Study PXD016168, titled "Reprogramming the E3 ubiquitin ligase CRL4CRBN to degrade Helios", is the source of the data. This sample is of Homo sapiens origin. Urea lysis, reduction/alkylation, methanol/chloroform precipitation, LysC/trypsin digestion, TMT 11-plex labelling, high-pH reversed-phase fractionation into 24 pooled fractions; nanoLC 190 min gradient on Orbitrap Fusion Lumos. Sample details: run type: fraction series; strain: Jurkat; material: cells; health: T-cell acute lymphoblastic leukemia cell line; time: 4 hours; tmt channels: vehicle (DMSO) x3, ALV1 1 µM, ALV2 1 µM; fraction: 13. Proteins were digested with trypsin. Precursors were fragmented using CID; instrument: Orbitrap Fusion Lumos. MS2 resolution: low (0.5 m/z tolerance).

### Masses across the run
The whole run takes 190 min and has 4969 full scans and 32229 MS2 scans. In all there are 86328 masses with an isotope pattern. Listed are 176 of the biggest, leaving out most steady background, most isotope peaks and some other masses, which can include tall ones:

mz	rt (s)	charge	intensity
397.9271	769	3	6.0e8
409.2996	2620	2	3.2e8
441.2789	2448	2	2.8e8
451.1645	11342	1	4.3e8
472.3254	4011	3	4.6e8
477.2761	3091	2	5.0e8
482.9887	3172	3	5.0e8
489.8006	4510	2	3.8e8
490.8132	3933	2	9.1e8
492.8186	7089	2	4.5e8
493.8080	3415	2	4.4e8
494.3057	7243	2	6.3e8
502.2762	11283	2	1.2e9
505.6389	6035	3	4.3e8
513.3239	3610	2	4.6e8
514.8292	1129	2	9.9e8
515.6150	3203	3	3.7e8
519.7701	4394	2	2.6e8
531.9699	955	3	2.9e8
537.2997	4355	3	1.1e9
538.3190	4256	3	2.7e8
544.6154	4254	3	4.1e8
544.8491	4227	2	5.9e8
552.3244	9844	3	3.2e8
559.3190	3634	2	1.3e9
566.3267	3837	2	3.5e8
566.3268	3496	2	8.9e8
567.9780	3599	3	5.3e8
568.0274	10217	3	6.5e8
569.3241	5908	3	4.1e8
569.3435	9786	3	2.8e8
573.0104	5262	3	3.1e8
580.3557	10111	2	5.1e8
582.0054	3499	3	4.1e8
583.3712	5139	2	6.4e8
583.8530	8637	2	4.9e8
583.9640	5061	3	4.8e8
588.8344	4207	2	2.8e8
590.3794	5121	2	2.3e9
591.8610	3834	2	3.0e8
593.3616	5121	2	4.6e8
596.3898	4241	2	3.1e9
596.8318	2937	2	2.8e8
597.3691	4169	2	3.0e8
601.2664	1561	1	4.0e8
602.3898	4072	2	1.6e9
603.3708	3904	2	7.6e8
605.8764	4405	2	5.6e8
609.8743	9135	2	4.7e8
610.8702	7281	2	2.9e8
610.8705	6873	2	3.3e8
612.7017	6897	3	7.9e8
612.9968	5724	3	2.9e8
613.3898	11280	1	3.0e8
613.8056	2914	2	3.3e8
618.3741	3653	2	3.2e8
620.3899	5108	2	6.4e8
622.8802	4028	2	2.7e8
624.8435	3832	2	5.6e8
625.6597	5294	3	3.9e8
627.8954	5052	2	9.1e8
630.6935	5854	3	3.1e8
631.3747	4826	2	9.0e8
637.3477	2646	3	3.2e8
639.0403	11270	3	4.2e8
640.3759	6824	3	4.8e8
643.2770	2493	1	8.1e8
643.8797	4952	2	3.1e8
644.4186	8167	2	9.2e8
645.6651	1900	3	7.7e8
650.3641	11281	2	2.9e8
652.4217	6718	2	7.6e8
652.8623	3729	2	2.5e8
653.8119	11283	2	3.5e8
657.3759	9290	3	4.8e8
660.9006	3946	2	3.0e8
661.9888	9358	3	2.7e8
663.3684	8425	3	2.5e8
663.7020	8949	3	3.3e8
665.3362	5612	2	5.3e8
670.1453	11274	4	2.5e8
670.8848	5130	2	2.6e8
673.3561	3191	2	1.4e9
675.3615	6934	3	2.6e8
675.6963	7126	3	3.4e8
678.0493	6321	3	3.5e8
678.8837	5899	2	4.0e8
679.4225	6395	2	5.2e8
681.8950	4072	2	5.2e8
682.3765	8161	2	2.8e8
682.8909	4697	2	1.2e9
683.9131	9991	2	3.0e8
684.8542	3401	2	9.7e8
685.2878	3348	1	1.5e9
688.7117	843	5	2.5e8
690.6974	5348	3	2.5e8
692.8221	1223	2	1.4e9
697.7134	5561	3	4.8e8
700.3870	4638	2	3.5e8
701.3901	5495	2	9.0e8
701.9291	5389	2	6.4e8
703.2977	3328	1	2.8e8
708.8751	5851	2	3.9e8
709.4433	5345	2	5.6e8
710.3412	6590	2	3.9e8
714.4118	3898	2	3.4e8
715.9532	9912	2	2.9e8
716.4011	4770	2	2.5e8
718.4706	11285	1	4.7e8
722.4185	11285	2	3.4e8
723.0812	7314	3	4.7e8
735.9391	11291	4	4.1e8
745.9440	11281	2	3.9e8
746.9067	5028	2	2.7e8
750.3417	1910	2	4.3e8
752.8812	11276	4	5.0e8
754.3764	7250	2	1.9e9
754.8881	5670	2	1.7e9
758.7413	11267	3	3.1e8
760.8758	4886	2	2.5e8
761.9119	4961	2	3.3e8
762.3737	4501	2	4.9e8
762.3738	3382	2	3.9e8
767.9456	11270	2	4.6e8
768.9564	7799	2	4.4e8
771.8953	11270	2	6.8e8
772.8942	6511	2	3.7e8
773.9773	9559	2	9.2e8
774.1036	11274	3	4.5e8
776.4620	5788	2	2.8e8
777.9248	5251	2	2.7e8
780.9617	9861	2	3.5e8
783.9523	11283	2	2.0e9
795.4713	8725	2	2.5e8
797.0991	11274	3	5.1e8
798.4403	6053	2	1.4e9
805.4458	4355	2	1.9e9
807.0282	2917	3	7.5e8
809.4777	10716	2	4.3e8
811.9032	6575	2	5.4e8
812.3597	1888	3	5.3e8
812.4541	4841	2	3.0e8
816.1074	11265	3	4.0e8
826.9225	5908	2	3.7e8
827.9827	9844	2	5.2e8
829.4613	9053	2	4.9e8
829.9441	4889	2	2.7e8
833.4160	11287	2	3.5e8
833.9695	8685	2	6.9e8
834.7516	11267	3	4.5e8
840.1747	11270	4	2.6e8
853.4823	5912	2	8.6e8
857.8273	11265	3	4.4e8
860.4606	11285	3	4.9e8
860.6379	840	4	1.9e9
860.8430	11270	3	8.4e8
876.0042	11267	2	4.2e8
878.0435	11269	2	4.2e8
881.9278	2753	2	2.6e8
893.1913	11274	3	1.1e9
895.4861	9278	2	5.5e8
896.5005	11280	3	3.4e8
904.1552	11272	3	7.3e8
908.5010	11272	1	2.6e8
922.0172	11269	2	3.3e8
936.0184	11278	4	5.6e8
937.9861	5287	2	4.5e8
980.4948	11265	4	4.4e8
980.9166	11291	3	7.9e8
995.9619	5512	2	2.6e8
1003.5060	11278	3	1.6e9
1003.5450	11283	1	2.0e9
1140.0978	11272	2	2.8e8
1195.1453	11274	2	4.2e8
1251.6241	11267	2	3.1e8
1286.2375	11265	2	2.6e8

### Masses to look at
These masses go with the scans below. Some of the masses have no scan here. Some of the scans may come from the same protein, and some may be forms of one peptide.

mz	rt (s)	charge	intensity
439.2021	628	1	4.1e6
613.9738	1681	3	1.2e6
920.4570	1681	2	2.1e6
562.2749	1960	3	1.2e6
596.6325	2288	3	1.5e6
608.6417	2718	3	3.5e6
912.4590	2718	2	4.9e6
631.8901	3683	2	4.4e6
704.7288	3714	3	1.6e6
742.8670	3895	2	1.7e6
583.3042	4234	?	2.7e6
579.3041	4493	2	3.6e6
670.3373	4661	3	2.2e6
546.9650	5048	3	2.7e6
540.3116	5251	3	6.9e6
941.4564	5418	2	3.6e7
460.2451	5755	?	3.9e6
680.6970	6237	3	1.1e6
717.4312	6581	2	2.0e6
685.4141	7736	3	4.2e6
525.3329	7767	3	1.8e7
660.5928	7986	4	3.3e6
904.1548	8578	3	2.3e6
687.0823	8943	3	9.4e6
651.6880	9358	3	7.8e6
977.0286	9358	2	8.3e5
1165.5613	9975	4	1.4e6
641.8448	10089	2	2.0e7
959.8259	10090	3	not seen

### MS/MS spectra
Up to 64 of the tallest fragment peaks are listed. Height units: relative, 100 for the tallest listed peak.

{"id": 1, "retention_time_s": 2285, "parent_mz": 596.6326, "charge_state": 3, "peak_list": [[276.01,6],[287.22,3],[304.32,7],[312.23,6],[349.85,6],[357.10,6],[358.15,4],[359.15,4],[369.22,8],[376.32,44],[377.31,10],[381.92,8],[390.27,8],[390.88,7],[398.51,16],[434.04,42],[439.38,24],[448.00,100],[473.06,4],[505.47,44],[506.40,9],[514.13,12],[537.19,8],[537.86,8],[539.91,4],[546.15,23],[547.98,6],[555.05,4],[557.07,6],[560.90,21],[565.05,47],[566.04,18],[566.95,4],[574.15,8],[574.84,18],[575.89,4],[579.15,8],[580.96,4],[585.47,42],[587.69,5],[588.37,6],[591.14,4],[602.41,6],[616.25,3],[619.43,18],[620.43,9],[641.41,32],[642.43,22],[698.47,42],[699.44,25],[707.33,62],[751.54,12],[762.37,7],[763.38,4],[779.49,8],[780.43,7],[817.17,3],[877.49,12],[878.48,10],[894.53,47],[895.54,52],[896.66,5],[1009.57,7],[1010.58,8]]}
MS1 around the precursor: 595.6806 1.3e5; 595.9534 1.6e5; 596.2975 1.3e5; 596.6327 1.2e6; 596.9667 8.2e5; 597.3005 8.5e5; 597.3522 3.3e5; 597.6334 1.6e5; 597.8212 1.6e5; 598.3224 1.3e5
Hits:
1) [TMT6plex]-GPPC[Carbamidomethyl]GPVN[Deamidated]C[Carbamidomethyl]NEK[TMT6plex] [very likely]
Identified fragments: b1 (287.22) | y1 (376.32) | y1 M+1 (377.31) | y4^2 (390.27) | b6^2 (398.51) | b7^2 (448.00) | y2 or b8^2 (505.47) | y7^2 (546.15) | b9^2 (585.47) | y3-17 (602.41) | y3 (619.43) | y3 M+1 (620.43) | b4 (641.41) | b5 (698.47) | b5 M+1 (699.44) | y11^2 (751.54) | y4 (779.49) | y5-17 (877.49) | y5 (894.53) | b8 (1009.57)

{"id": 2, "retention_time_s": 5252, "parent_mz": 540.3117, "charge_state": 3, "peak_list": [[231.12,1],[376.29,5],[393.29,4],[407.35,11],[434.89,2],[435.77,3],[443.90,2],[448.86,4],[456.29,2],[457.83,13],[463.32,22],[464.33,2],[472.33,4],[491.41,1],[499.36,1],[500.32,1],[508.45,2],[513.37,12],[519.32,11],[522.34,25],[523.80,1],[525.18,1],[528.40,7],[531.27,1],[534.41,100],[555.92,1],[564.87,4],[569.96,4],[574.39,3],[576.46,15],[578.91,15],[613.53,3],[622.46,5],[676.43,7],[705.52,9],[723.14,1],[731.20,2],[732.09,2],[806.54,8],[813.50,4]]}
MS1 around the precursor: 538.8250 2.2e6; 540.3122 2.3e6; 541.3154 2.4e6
Hits:
1) [TMT6plex]-LEGFHTQ[Deamidated]ISK[TMT6plex] [near certain]
Identified fragments: y1 (376.29) | b5^2 (407.35) | b6-18^2 (448.86) | b6^2 (457.83) | y2 (463.32) | y2 M+1 (464.33) | b7-18^2 (513.37) | b7^2 (522.34) | precursor-18^3 (534.41) | b8-18^2 (569.96) | y8^2 (574.39) | y3 (576.46) | b8^2 (578.91) | b9-18^2 (613.53) | b9^2 (622.46) | b4 (676.43) | y4 (705.52) | y5 (806.54) | b5 (813.50)

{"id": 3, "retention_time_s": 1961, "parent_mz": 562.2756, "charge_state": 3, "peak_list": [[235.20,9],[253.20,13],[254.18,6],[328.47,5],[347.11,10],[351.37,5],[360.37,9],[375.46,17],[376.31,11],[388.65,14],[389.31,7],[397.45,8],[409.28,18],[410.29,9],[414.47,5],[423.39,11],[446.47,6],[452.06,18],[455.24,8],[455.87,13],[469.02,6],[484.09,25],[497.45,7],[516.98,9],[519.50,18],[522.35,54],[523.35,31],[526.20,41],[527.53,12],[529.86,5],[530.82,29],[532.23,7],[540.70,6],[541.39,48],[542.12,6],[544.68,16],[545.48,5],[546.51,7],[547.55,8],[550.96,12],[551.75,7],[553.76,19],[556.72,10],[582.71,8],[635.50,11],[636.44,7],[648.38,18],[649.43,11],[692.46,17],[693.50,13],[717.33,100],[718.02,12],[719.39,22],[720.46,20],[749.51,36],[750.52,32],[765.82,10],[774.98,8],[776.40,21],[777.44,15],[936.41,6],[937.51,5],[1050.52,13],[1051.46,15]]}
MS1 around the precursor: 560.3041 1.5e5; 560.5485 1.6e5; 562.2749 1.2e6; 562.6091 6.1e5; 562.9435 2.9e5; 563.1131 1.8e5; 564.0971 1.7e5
Hits:
1) [TMT6plex]-C[Carbamidomethyl]EEAGC[Carbamidomethyl]GGLLRPH [near certain]
Identified fragments: y2-18 (235.20) | y2 (253.20) | y7^2 (375.46) | y3 (409.28) | y8^2 (455.24) | b6^2 (469.02) | y9^2 (484.09) | b7^2 (497.45) | b8-18^2 (516.98) | y10^2 (519.50) | y4 (522.35) | b8^2 (526.20) | y5 (635.50) | b3 or y12^2 (648.38) | y6 (692.46) | b11^2 (717.33) | b4 (719.39) | y7 (749.51) | b5 (776.40) | b6 (936.41) | b8 (1050.52)

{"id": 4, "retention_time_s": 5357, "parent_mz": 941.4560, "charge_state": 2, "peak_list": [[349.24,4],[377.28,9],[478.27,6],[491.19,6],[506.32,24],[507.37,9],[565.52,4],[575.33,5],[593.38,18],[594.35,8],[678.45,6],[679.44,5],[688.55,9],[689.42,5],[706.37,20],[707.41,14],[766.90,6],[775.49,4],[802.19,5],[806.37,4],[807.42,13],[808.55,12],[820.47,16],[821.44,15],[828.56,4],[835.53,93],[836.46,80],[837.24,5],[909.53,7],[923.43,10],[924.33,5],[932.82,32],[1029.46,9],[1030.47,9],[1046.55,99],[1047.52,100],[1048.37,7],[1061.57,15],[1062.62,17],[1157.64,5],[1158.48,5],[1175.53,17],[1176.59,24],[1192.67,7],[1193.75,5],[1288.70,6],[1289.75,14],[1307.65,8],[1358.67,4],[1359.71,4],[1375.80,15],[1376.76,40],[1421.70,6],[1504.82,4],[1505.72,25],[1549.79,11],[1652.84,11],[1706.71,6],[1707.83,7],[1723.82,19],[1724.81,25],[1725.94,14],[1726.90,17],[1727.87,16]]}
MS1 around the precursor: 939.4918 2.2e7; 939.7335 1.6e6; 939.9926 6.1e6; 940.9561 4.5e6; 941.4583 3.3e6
Hits:
1) [TMT6plex]-FESLEPEMNNQASR isolated at M+1 [very likely]
Identified fragments: a1 (349.24) | b1 (377.28) | a2 (478.27) | b2 (506.32) | b2 M+1 (507.37) | a3 (565.52) | b3 (593.38) | b3 M+1 (594.35) | a4 (678.45) | b4-18 or y12^2 (688.55) | b4 (706.37) | a5 (807.42) | y7 (820.47) | b5 (835.53) | precursor-17^2 (932.82) | y9-17 (1029.46) | y9 (1046.55) | b7 (1061.57) | y10-18 (1157.64) | y10-17 (1158.48) | y10 (1175.53) | b8 (1192.67) | b8 M+1 (1193.75) | b9-17 (1289.75) | y12-17 (1358.67) | y12-17 M+1 (1359.71) | y12 (1375.80) | y13 (1504.82) | b13 (1706.71) | b13 M+1 (1707.83)

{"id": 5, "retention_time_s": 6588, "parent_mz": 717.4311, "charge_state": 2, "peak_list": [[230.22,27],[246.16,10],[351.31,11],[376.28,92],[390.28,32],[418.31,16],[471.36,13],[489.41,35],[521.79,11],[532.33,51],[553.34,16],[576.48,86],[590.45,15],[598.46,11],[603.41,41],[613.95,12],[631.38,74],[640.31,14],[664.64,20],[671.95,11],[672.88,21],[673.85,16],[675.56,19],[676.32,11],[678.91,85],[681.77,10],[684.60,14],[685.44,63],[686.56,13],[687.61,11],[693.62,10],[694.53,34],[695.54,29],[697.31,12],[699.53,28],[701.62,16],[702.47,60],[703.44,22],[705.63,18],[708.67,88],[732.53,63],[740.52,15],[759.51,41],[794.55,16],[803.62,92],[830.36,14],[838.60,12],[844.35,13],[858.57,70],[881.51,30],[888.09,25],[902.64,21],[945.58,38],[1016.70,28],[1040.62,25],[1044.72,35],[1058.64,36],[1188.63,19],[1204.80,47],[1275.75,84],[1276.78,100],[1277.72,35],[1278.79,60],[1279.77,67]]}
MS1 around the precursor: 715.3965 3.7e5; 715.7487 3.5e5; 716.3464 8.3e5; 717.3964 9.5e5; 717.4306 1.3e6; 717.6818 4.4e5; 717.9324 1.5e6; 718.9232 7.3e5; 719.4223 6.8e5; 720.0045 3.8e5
Hits:
1) [TMT6plex]-GMNVAGVSLK[TMT6plex] [near certain]
Identified fragments: y1 (376.28) | a2 (390.28) | b2 (418.31) | y2-18 (471.36) | y2 (489.41) | b3 (532.33) | y3 (576.48) | a4 (603.41) | b4 (631.38) | y4 (675.56) | b5-17 (685.44) | b5-17 M+1 (686.56) | b5 (702.47) | b5 M+1 (703.44) | precursor-18^2 (708.67) | y5 (732.53) | b6 (759.51) | y6 (803.62) | b7 (858.57) | y7 (902.64) | b8 (945.58) | y8 (1016.70) | b9-18 (1040.62) | b9 (1058.64)

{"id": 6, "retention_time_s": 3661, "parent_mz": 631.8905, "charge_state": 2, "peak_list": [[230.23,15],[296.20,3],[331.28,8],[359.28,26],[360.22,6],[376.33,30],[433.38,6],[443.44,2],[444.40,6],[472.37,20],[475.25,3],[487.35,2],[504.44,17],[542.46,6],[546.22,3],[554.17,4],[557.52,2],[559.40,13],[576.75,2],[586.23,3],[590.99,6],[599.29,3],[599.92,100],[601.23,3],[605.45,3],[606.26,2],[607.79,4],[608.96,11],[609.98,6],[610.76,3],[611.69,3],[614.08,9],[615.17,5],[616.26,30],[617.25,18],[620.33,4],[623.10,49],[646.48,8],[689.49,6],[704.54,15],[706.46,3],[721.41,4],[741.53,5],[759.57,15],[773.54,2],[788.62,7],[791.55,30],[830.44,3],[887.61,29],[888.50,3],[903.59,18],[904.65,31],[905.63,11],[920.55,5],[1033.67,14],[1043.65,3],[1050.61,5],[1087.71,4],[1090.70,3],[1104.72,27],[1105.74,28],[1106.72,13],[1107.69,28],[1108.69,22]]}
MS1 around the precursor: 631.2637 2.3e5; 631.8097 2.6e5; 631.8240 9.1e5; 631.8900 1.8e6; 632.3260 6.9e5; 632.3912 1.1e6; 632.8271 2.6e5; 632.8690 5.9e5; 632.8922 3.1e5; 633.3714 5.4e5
Hits:
1) [TMT6plex]-ELSSLQK[TMT6plex] [near certain]
Identified fragments: a1 (331.28) | b1 (359.28) | b1 M+1 (360.22) | y1 (376.33) | a2 (444.40) | b2 (472.37) | y2-17 (487.35) | y2 (504.44) | b3 (559.40) | precursor-18^2 (623.10) | b4 (646.48) | y4 (704.54) | b5-18 (741.53) | b5 (759.57) | y5-18 (773.54) | y5 (791.55) | b6 (887.61) | b6 M+1 (888.50) | y6 (904.65) | y6 M+1 (905.63)

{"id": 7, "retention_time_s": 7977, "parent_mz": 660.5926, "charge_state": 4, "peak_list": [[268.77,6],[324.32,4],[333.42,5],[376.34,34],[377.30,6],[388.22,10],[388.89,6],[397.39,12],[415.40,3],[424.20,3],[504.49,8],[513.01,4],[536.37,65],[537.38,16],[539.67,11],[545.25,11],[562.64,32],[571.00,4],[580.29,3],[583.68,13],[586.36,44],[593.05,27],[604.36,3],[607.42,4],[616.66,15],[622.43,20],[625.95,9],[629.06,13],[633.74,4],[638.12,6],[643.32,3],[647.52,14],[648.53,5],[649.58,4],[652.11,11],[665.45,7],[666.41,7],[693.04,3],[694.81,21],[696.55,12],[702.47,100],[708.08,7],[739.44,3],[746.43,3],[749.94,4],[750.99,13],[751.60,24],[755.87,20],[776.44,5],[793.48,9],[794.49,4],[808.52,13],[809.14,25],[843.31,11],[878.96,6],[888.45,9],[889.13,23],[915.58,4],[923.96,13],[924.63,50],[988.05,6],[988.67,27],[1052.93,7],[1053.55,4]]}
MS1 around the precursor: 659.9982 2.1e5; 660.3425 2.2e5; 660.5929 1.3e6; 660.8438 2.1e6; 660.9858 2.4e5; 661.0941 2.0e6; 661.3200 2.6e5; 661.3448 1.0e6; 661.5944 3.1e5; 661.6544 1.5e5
Hits:
1) [TMT6plex]-GVHIVSEHWLLDC[Carbamidomethyl]AQEC[Carbamidomethyl]K[TMT6plex] [near certain]
Identified fragments: y2^2 (268.77) | y1 (376.34) | y1 M+1 (377.30) | y4^2 (397.39) | y2 (536.37) | y2 M+1 (537.38) | b12^3 (539.67) | b14^3 (616.66) | b9-18^2 (629.06) | b9^2 (638.12) | y3 (665.45) | b10^2 (694.81) | b16^3 (702.47) | b11^2 (750.99) | y4 (793.48) | y4 M+1 (794.49) | b12^2 (808.52) | b13^2 (888.45) | b14^2 (923.96) | b15^2 (988.05)

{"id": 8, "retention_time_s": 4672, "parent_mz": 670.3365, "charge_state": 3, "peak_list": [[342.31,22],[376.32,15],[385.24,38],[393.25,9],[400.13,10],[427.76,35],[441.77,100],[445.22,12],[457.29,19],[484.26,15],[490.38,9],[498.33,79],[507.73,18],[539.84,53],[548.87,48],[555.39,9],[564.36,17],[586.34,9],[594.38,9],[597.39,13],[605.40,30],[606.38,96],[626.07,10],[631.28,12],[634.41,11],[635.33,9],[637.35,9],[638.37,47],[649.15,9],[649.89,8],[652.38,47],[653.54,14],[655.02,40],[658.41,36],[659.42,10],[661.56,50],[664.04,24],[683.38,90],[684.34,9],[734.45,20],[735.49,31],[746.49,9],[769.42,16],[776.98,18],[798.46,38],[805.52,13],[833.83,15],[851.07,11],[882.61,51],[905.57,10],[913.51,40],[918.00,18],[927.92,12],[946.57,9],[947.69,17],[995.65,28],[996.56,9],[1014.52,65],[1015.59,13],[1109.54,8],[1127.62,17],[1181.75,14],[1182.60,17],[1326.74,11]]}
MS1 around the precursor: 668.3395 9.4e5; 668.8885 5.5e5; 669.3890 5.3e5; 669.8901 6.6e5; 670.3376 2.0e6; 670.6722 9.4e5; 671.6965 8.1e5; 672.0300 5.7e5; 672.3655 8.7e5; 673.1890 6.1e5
Hits:
1) [TMT6plex]-HLC[Carbamidomethyl]EILTDDPEGGPAR [near certain]
Identified fragments: y7^2 (342.31) | b4^2 (385.24) | b5^2 (441.77) | y5 (457.29) | b6^2 (498.33) | y10^2 (507.73) | b7^2 (548.87) | y11^2 (564.36) | y6 (586.34) | b8-18^2 (597.39) | b8^2 (606.38) | b9-18^2 (655.02) | b9^2 (664.04) | y7 (683.38) | y7 M+1 (684.34) | b4 (769.42) | b11^2 (776.98) | y8 (798.46) | b12^2 (805.52) | b13^2 (833.83) | b14^2 or b5 (882.61) | y9 (913.51) | b15^2 (918.00) | b6 (995.65) | b6 M+1 (996.56) | y10 (1014.52) | y10 M+1 (1015.59) | y11 (1127.62) | b9 (1326.74)

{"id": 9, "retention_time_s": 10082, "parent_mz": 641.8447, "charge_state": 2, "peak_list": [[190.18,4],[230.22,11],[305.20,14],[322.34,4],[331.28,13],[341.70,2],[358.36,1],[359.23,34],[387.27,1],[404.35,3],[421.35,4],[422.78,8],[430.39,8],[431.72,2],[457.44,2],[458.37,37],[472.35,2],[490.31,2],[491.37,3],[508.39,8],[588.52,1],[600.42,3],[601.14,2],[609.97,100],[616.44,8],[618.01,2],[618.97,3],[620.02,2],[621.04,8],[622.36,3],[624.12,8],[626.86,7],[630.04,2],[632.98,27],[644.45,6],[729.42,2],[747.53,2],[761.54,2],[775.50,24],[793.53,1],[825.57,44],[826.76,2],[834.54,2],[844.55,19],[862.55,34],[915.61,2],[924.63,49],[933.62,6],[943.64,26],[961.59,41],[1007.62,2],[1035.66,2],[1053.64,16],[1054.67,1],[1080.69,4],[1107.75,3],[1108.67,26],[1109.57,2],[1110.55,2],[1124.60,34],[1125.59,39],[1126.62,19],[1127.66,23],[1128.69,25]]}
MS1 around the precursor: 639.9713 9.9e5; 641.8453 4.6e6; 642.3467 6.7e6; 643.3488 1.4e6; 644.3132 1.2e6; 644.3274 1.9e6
Hits:
1) [TMT6plex]-EVWMSVFR [near certain]
Identified fragments: y2-17 (305.20) | y2 (322.34) | a1 (331.28) | b1 (359.23) | y3 (421.35) | a2 (430.39) | b2 (458.37) | y4-17 (491.37) | y4 (508.39) | a3 (616.44) | y5-17 (622.36) | precursor-18^2 (632.98) | b3 (644.45) | a4 (747.53) | b4 (775.50) | y6 (825.57) | y6 M+1 (826.76) | b5-18 (844.55) | b5 (862.55) | y7 (924.63) | a6 (933.62) | b6-18 (943.64) | b6 (961.59) | a7 (1080.69) | b7 (1108.67) | b7 M+1 (1109.57)

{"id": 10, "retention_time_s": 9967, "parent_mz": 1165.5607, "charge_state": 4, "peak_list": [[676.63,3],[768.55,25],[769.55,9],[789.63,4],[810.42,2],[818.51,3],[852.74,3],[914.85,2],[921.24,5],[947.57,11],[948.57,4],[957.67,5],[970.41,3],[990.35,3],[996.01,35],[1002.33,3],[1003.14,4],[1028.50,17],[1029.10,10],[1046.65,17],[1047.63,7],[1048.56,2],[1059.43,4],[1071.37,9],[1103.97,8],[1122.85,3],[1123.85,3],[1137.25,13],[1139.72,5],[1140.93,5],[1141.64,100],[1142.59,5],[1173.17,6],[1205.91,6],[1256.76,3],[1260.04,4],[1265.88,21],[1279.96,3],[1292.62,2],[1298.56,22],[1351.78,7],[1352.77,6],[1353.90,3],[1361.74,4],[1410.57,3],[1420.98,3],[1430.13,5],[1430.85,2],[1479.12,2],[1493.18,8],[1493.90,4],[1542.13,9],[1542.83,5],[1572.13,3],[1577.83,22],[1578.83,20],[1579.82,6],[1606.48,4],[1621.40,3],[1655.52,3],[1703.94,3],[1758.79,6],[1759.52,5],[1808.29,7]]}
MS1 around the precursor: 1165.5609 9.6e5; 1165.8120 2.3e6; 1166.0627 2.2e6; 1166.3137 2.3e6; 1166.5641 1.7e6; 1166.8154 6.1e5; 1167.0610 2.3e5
Hits:
1) [TMT6plex]-SGESVEEVPLYGNLHYLQTGRLS[Phospho]QDPEPDQQDPTLGGPAR [likely]
2) [TMT6plex]-SGESVEEVPLYGNLHYLQT[Phospho]GRLSQDPEPDQQDPTLGGPAR [long shot]
The site of the modification is ambiguous.
Identified fragments (first sequence): y8 (768.55) | y8 M+1 (769.55) | b6 (818.51) | b7 (947.57) | b7 M+1 (948.57) | b25^3 or b8-18 (1028.50) | b8 (1046.65) | b8 M+1 (1047.63) | b27-98^3 (1071.37) | y11 (1139.72) | b10 (1256.76) | y13 (1351.78) | y13 M+1 (1352.77) | b25^2 (1542.13) | y15 (1577.83) | y15 M+1 (1578.83) | b14 (1703.94)

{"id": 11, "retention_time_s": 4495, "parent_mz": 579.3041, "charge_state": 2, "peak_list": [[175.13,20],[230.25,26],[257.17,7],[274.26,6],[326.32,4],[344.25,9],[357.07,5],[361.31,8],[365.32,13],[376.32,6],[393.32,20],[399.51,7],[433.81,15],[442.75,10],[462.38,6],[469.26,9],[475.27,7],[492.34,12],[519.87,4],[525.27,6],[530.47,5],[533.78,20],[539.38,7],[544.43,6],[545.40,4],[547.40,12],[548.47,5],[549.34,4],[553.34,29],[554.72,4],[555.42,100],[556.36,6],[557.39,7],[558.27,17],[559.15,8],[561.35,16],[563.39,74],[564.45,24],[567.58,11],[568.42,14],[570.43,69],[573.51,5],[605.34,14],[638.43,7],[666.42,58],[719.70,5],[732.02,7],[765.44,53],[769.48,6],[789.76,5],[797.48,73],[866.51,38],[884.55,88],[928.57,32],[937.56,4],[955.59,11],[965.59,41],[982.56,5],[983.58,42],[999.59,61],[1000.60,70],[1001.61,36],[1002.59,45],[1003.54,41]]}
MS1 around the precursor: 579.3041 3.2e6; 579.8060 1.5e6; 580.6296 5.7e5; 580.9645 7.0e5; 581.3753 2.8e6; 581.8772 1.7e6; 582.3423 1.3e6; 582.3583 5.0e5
Hits:
1) [TMT6plex]-YC[Carbamidomethyl]LMSVR [near certain]
Identified fragments: y1 (175.13) | y2-17 (257.17) | y2 (274.26) | y3-17 (344.25) | y3 (361.31) | a1 (365.32) | b1 (393.32) | y4-17 (475.27) | y4 (492.34) | a2 (525.27) | b2 (553.34) | precursor-18^2 (570.43) | y5 (605.34) | a3 (638.43) | b3 (666.42) | y6 (765.44) | a4 (769.48) | b4 (797.48) | b5-18 (866.51) | b5 (884.55) | a6 (955.59) | b6-18 (965.59) | b6 (983.58)

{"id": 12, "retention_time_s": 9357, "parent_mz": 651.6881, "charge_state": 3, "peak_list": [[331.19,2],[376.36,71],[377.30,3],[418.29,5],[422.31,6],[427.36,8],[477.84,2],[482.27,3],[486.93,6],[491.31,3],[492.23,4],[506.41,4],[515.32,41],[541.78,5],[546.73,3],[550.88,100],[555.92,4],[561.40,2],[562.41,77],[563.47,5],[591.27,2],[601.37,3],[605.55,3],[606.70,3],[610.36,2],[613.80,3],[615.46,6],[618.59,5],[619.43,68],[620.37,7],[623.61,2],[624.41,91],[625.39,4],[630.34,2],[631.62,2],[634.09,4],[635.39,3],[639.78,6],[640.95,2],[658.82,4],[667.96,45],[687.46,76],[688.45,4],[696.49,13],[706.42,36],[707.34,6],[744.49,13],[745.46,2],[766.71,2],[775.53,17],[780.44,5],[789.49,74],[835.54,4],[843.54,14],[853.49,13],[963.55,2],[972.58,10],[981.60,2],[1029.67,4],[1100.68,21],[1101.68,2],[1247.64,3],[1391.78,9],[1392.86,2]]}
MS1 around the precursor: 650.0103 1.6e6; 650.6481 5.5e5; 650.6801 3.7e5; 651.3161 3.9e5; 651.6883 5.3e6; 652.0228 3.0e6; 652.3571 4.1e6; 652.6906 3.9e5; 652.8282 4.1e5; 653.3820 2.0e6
Hits:
1) [TMT6plex]-QESGIVEGAFSGWK[TMT6plex] [near certain]
Identified fragments: y1 (376.36) | y1 M+1 (377.30) | y5^2 (427.36) | b7^2 (486.93) | y7^2 (491.31) | b8-18^2 (506.41) | b8^2 (515.32) | b9^2 (550.88) | y8^2 (555.92) | y2 (562.41) | y2 M+1 (563.47) | y3-18 (601.37) | y9^2 (605.55) | b10-18^2 (615.46) | y3 (619.43) | y3 M+1 (620.37) | b10^2 (624.41) | b11^2 (667.96) | b12-18^2 (687.46) | b12^2 (696.49) | y4 (706.42) | y4 M+1 (707.34) | b5 (744.49) | b5 M+1 (745.46) | b13-18^2 (780.44) | b13^2 (789.49) | y5-18 (835.54) | b6 (843.54) | y5 (853.49) | b7 (972.58) | y7 (981.60) | b8 (1029.67) | b9 (1100.68) | b9 M+1 (1101.68) | b10 (1247.64) | b12 (1391.78) | b12 M+1 (1392.86)

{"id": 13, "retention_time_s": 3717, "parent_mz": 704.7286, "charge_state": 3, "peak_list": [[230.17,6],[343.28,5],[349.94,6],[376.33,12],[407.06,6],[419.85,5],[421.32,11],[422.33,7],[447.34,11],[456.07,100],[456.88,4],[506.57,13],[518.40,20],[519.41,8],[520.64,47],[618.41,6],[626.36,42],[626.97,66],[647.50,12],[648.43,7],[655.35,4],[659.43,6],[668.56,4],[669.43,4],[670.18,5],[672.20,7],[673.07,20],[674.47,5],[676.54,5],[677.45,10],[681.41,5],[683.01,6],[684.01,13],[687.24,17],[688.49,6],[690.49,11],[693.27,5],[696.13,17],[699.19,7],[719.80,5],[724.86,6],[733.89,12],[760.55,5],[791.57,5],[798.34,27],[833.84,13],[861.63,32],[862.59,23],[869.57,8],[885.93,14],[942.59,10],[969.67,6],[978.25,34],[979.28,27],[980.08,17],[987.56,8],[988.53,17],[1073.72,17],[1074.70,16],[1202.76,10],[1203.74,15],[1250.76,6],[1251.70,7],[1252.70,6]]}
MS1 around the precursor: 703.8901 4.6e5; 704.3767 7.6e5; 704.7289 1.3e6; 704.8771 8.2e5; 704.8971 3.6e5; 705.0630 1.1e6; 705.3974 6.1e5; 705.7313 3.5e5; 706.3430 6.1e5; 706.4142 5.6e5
Hits:
1) [TMT6plex]-IAQRPDEPDTLEAAK[TMT6plex] [near certain]
Identified fragments: b1 (343.28) | b4^2 (349.94) | y1 (376.33) | y2 (447.34) | b6^2 (456.07) | y3 (518.40) | y3 M+1 (519.41) | b7^2 (520.64) | b9^2 (626.36) | y4 (647.50) | y10^2 (659.43) | b4-17 (681.41) | b11^2 (733.89) | y5 (760.55) | b12^2 (798.34) | b13^2 (833.84) | y6 (861.63) | y14^2 (885.93) | y8 (1073.72) | y9 (1202.76) | b9 (1251.70) | b9 M+1 (1252.70)

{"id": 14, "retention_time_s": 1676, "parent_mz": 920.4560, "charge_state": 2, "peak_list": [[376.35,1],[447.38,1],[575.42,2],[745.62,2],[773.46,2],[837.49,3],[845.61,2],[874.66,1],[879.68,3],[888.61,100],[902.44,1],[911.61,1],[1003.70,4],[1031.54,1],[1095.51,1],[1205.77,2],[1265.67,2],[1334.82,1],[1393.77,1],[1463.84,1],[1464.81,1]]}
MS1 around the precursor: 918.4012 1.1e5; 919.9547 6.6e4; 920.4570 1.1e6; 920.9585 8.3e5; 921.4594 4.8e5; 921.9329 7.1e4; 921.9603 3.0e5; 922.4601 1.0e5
Hits:
1) [TMT6plex]-M[Oxidation]EESDEEAVQAK[TMT6plex] [very likely]
Identified fragments: y5 (745.62) | b5 (837.49) | y7 (1003.70) | b9 (1265.67) | b10 (1393.77) | b11 (1464.81)

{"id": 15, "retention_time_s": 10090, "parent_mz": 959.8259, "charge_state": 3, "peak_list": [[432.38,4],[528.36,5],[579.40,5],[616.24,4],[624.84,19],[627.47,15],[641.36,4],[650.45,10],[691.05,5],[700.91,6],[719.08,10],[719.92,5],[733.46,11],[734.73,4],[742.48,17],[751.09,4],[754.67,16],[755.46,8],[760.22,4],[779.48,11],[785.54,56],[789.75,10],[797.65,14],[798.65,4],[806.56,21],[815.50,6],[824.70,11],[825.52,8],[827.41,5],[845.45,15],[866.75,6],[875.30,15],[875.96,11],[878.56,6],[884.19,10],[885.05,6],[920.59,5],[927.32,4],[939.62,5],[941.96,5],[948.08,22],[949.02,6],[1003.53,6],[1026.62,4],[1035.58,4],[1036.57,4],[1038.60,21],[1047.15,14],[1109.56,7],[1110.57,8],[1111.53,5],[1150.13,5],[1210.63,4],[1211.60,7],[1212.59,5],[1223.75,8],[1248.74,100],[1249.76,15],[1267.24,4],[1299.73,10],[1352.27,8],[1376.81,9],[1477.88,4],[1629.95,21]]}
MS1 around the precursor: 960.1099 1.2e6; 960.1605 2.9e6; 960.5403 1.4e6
Hits:
1) [TMT6plex]-GQIVGTPGSSGETTQPIC[Carbamidomethyl]VEAFSGLR [near certain]
Identified fragments: y4 (432.38) | b3 (528.36) | y5 (579.40) | y11^2 (624.84) | b4 (627.47) | y6 (650.45) | b13^2 (700.91) | b14-18^2 (742.48) | y7 (779.48) | b6 (785.54) | y14^2 (789.75) | b15-18^2 (806.56) | b15^2 (815.50) | y15-18^2 (845.45) | y8 (878.56) | b17^2 (920.59) | b8 (939.62) | b9 (1026.62) | y9 (1038.60) | y20^2 (1047.15) | b21^2 (1150.13) | y11 (1248.74) | y11 M+1 (1249.76) | b23^2 (1267.24) | b12 (1299.73) | b25^2 (1352.27) | y12 (1376.81) | y13 (1477.88) | b15 (1629.95)

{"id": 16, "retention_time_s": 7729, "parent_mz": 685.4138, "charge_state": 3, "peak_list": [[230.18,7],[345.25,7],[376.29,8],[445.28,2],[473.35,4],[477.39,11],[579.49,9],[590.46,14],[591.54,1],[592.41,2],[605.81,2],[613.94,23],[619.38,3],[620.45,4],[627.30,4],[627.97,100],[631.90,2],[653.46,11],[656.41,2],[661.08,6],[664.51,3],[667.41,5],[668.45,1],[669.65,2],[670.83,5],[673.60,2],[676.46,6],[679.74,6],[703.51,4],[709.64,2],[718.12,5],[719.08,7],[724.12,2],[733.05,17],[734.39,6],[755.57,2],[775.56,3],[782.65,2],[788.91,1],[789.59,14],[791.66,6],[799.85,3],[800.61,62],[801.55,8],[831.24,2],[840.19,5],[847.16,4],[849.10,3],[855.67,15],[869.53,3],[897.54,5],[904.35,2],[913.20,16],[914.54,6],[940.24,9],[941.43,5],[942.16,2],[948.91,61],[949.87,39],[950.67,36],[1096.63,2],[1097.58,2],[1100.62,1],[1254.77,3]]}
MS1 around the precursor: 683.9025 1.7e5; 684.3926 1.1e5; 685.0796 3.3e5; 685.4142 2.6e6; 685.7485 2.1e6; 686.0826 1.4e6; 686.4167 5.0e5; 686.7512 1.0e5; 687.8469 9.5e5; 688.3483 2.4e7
Hits:
1) [TMT6plex]-DQFNYK[TMT6plex]PILTK[TMT6plex] [near certain]
Identified fragments: b1 (345.25) | y1 (376.29) | b2 (473.35) | y2 (477.39) | y6^2 (579.49) | y3 (590.46) | y3 M+1 (591.54) | b3 (620.45) | b6^2 (627.97) | y7^2 (661.08) | b7-18^2 (667.41) | b7^2 (676.46) | y4 (703.51) | y8^2 (718.12) | b8^2 (733.05) | b4 (734.39) | b9^2 (789.59) | y9^2 (791.66) | y5 (800.61) | y5 M+1 (801.55) | b10^2 (840.19) | y10^2 (855.67) | b5 (897.54) | b6 (1254.77)

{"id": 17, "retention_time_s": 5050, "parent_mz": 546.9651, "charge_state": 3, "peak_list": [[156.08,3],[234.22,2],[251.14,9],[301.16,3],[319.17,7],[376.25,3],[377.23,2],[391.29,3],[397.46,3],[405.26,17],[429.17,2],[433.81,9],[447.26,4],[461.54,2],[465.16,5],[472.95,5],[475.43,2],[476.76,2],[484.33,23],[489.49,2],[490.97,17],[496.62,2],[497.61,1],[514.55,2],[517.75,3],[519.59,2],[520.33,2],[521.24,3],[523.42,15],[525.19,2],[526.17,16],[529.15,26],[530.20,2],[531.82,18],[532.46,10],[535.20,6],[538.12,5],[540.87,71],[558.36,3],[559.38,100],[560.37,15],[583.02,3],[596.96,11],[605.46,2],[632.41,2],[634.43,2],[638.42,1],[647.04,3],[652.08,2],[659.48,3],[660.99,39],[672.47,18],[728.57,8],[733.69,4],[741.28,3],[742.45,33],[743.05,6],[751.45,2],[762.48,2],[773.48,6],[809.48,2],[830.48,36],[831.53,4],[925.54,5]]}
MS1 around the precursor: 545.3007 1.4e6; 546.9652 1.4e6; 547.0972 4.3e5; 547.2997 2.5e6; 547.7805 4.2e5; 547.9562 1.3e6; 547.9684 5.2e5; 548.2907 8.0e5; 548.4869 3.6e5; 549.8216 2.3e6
Hits:
1) [TMT6plex]-LTDIHGNVLQYH [near certain]
Identified fragments: y1 (156.08) | y2-18 (301.16) | y2 (319.17) | b5^2 (405.26) | b6^2 (433.81) | y3 (447.26) | y8^2 (484.33) | b7^2 (490.97) | b3 (559.38) | y4 (560.37) | b9^2 (596.96) | y5 (659.48) | b10^2 (660.99) | b4 (672.47) | b11^2 (742.45) | y6 (773.48) | b5 (809.48) | y7 (830.48) | y7 M+1 (831.53)

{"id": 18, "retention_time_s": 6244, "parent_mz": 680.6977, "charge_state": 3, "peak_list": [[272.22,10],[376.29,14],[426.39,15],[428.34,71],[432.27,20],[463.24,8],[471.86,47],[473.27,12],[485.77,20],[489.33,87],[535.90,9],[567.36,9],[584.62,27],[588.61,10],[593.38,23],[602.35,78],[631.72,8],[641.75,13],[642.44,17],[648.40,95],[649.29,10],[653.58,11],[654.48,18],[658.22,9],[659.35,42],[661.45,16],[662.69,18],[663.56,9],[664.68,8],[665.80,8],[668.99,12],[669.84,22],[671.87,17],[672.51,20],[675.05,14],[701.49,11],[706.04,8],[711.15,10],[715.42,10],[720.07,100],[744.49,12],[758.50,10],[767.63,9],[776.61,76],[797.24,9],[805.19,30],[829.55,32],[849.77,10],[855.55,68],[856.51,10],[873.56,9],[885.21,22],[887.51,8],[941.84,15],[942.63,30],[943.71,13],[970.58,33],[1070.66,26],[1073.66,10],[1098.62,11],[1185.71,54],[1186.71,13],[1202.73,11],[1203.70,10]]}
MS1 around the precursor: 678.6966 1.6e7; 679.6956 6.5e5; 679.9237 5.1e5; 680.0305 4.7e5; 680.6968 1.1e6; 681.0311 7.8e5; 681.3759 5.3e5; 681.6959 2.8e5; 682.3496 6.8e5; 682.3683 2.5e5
Hits:
1) [TMT6plex]-PVSTTNLQDPGVLGC[Carbamidomethyl]PR [near certain]
Identified fragments: y2 (272.22) | b2 (426.39) | y8^2 (428.34) | y3 (432.27) | b7^2 (471.86) | y9^2 (485.77) | y4 (489.33) | b8^2 (535.90) | b9^2 (593.38) | y5 (602.35) | b11-18^2 (661.45) | precursor-18^3 (675.05) | y6 (701.49) | b12-18^2 (711.15) | b5 (715.42) | b12^2 (720.07) | y7 (758.50) | b13-18^2 (767.63) | b13^2 (776.61) | b14^2 (805.19) | b6 (829.55) | y8 (855.55) | y8 M+1 (856.51) | b15^2 (885.21) | b7 (942.63) | b7 M+1 (943.71) | y9 (970.58) | b8 (1070.66) | y10 (1098.62) | b9 (1185.71) | b9 M+1 (1186.71)

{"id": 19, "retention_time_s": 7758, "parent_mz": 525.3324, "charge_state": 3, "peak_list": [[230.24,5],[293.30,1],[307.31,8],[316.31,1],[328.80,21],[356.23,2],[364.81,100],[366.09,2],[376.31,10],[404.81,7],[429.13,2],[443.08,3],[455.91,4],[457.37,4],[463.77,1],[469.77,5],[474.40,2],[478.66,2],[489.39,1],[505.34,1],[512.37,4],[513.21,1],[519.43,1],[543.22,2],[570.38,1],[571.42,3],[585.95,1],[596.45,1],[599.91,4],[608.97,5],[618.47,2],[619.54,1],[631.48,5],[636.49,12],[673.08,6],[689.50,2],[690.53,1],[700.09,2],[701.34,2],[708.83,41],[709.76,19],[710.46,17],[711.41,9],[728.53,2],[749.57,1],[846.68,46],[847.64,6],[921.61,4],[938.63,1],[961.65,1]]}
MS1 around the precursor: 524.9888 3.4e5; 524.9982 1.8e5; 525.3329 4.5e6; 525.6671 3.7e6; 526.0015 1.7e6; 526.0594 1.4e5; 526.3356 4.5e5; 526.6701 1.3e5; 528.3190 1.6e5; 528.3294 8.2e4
Hits:
1) [TMT6plex]-GGLRDPLIFK[TMT6plex] [near certain]
Identified fragments: b4^2 (307.31) | b5^2 (364.81) | y1 (376.31) | b3 (457.37) | b7^2 (469.77) | b9^2 (599.91) | y3 (636.49) | b5-18 (710.46) | b5-18 M+1 (711.41) | b5 (728.53) | y5 (846.68) | y5 M+1 (847.64) | b7-17 (921.61)

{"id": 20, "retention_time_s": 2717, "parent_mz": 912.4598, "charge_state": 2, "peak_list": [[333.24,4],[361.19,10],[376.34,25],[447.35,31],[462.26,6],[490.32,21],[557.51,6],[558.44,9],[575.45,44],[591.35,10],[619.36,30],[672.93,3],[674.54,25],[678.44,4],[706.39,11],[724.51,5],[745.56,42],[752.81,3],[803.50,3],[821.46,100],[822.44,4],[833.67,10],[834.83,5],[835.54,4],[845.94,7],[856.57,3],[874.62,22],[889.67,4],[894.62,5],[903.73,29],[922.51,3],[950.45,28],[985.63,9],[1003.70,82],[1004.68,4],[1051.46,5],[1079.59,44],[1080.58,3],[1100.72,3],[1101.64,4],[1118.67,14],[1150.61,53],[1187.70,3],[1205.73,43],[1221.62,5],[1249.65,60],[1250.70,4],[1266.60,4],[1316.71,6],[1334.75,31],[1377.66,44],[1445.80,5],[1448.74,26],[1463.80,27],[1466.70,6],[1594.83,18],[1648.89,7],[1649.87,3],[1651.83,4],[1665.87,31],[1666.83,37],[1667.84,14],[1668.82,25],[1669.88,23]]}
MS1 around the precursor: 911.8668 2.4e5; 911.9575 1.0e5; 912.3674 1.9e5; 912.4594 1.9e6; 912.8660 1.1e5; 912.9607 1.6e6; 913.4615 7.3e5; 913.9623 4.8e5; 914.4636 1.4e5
Against scan 14, this peptide measures about 15.99 Da lighter. The peaks in common include scan 14's y5 and y7. Moved by the same mass: that scan's b5 to 821.46, b9 to 1249.65, b10 to 1377.66, b11 to 1448.74.
Hits:
1) [TMT6plex]-MEESDEEAVQAK[TMT6plex] [near certain]
Identified fragments: a1 (333.24) | b1 (361.19) | y1 (376.34) | y2 (447.35) | a2 (462.26) | b2 (490.32) | y3-18 (557.51) | y3-17 (558.44) | y3 (575.45) | a3 (591.35) | b3 (619.36) | y4 (674.54) | a4 (678.44) | b4 (706.39) | y5 (745.56) | b5-18 (803.50) | b5 (821.46) | b5 M+1 (822.44) | y6-18 (856.57) | y6 (874.62) | precursor-18^2 (903.73) | a6 (922.51) | b6 (950.45) | y7-18 (985.63) | y7 (1003.70) | y7 M+1 (1004.68) | a7 (1051.46) | b7 (1079.59) | b7 M+1 (1080.58) | y8-18 (1100.72) | y8-17 (1101.64) | y8 (1118.67) | b8 (1150.61) | y9-18 (1187.70) | y9 (1205.73) | a9 (1221.62) | b9 (1249.65) | b9 M+1 (1250.70) | y10-18 (1316.71) | y10 (1334.75) | b10 (1377.66) | y11-18 (1445.80) | b11 (1448.74) | y11 (1463.80)

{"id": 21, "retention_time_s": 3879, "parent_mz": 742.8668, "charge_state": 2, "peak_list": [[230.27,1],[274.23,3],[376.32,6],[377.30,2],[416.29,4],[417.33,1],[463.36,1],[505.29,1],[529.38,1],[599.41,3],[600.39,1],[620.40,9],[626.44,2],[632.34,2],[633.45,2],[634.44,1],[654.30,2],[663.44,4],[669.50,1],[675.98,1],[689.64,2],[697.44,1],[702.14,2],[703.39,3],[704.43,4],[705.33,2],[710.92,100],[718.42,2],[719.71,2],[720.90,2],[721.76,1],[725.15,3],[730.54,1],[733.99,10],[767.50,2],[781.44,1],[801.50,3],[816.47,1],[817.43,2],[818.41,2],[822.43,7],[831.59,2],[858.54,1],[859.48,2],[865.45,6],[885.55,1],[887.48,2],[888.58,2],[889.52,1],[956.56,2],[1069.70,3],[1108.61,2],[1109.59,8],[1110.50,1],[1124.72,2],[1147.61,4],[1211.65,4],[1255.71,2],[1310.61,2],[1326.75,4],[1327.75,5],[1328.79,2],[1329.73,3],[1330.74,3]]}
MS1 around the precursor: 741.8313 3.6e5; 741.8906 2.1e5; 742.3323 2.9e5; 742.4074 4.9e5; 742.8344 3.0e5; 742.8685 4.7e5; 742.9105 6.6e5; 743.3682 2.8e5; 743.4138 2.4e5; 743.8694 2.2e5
Hits:
1) [TMT6plex]-FQDSDM[Oxidation]LEVR [very likely]
Identified fragments: y2 (274.23) | b3 (620.40) | y5 (663.44) | precursor-18^2 (733.99) | b5 (822.43) | y7 (865.45) | b8 (1211.65) | b9 (1310.61)

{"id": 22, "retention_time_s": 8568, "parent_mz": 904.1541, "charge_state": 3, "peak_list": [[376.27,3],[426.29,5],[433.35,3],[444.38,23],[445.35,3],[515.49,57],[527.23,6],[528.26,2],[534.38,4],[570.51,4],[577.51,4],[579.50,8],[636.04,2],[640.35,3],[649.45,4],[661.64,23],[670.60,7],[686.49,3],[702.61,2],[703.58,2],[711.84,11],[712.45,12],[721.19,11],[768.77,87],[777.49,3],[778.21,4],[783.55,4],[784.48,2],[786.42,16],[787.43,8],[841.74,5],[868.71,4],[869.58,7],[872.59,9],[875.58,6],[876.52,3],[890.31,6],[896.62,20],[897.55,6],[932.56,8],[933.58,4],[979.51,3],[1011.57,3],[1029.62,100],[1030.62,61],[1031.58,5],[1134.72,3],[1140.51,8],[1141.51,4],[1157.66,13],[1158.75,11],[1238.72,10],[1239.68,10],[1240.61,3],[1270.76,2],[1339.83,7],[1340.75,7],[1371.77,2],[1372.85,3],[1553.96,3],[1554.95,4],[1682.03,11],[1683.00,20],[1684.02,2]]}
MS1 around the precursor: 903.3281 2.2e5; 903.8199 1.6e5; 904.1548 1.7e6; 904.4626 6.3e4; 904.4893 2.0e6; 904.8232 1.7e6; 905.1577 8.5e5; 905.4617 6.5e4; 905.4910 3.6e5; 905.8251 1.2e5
Hits:
1) [TMT6plex]-TIPQNLPC[Carbamidomethyl]SVTLQPGPEDTGK[TMT6plex] [near certain]
Identified fragments: y1 (376.27) | b2-18 (426.29) | y2 (433.35) | b2 (444.38) | b2 M+1 (445.35) | y8^2 (515.49) | y3 (534.38) | y9^2 (579.50) | y10^2 (636.04) | y4 (649.45) | b10-18^2 (661.64) | b10^2 (670.60) | y11^2 (686.49) | b11-18^2 (711.84) | b11^2 (721.19) | b12-18^2 (768.77) | b12^2 (777.49) | b5 (783.55) | b5 M+1 (784.48) | b13^2 (841.74) | y6 (875.58) | y6 M+1 (876.52) | b6 (896.62) | b6 M+1 (897.55) | y7 (932.56) | y7 M+1 (933.58) | y8-18 (1011.57) | y8 (1029.62) | y8 M+1 (1030.62) | y9 (1157.66) | y9 M+1 (1158.75) | y10 (1270.76) | b10 (1339.83) | b10 M+1 (1340.75) | y11 (1371.77) | b12 (1553.96) | b13 (1682.03)

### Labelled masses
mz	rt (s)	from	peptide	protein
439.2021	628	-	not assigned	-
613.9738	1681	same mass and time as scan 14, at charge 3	[TMT6plex]-M[Oxidation]EESDEEAVQAK[TMT6plex]	KDM2A
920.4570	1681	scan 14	[TMT6plex]-M[Oxidation]EESDEEAVQAK[TMT6plex]	KDM2A
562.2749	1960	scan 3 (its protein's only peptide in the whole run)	[TMT6plex]-C[Carbamidomethyl]EEAGC[Carbamidomethyl]GGLLRPH	SIRT5 (rests on one peptide)
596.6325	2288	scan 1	[TMT6plex]-GPPC[Carbamidomethyl]GPVN[Deamidated]C[Carbamidomethyl]NEK[TMT6plex]	PSME1
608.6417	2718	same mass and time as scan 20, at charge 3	[TMT6plex]-MEESDEEAVQAK[TMT6plex]	KDM2A
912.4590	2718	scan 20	[TMT6plex]-MEESDEEAVQAK[TMT6plex]	KDM2A
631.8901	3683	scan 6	[TMT6plex]-ELSSLQK[TMT6plex]	CEP44
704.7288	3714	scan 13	[TMT6plex]-IAQRPDEPDTLEAAK[TMT6plex]	NUP205
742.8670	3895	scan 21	[TMT6plex]-FQDSDM[Oxidation]LEVR	DHODH
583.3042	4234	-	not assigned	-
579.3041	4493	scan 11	[TMT6plex]-YC[Carbamidomethyl]LMSVR	KDM2A (or a close relative)
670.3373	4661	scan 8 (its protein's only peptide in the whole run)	[TMT6plex]-HLC[Carbamidomethyl]EILTDDPEGGPAR	ROPN1L (rests on one peptide)
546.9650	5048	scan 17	[TMT6plex]-LTDIHGNVLQYH	BPNT1
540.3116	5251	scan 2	[TMT6plex]-LEGFHTQ[Deamidated]ISK[TMT6plex]	PSME1
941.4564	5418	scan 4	[TMT6plex]-FESLEPEMNNQASR isolated at M+1	SPTBN1
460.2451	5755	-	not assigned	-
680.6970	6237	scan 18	[TMT6plex]-PVSTTNLQDPGVLGC[Carbamidomethyl]PR	NUP205
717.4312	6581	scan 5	[TMT6plex]-GMNVAGVSLK[TMT6plex]	LDHA
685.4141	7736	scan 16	[TMT6plex]-DQFNYK[TMT6plex]PILTK[TMT6plex]	CEP44
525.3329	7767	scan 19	[TMT6plex]-GGLRDPLIFK[TMT6plex]	KDM2A
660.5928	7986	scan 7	[TMT6plex]-GVHIVSEHWLLDC[Carbamidomethyl]AQEC[Carbamidomethyl]K[TMT6plex]	TOPBP1
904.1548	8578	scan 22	[TMT6plex]-TIPQNLPC[Carbamidomethyl]SVTLQPGPEDTGK[TMT6plex]	ARRB2
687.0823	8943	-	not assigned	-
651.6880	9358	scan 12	[TMT6plex]-QESGIVEGAFSGWK[TMT6plex]	TOPBP1
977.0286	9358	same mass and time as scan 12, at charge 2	[TMT6plex]-QESGIVEGAFSGWK[TMT6plex]	TOPBP1
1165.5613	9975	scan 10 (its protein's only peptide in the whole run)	[TMT6plex]-SGESVEEVPLYGNLHYLQTGRLS[Phospho]QDPEPDQQDPTLGGPAR (site uncertain)	SIT1 (rests on one peptide)
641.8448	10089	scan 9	[TMT6plex]-EVWMSVFR	KDM2A
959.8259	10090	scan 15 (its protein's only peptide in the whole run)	[TMT6plex]-GQIVGTPGSSGETTQPIC[Carbamidomethyl]VEAFSGLR	MCM10 (rests on one peptide)

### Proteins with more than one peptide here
- Scans 1 and 2: 2 peptides of Proteasome activator complex subunit 1 (PSME1, Q06323). These scans cover residues 98-109 and 167-176 of its 249 residues.
- Scans 6 and 16: 2 peptides of Centrosomal protein of 44 kDa (CEP44, Q9C0F1). These scans cover residues 83-93 and 122-128 of its 390 residues.
- Scans 7 and 12: 2 peptides of DNA topoisomerase 2-binding protein 1 (TOPBP1, Q92547). These scans cover residues 965-982 and 1385-1398 of its 1522 residues.
- Scans 9, 11, 14, 19 and 20: 4 peptides of Lysine-specific demethylase 2A (KDM2A, Q9Y2K7). These scans cover residues 70-79, 199-205, 689-700 and 896-903 of its 1162 residues. 1 of the peptides could also come from a close relative.
- Scans 13 and 18: 2 peptides of Nuclear pore complex protein Nup205 (NUP205, Q92621). These scans cover residues 1014-1030 and 1431-1445 of its 2012 residues.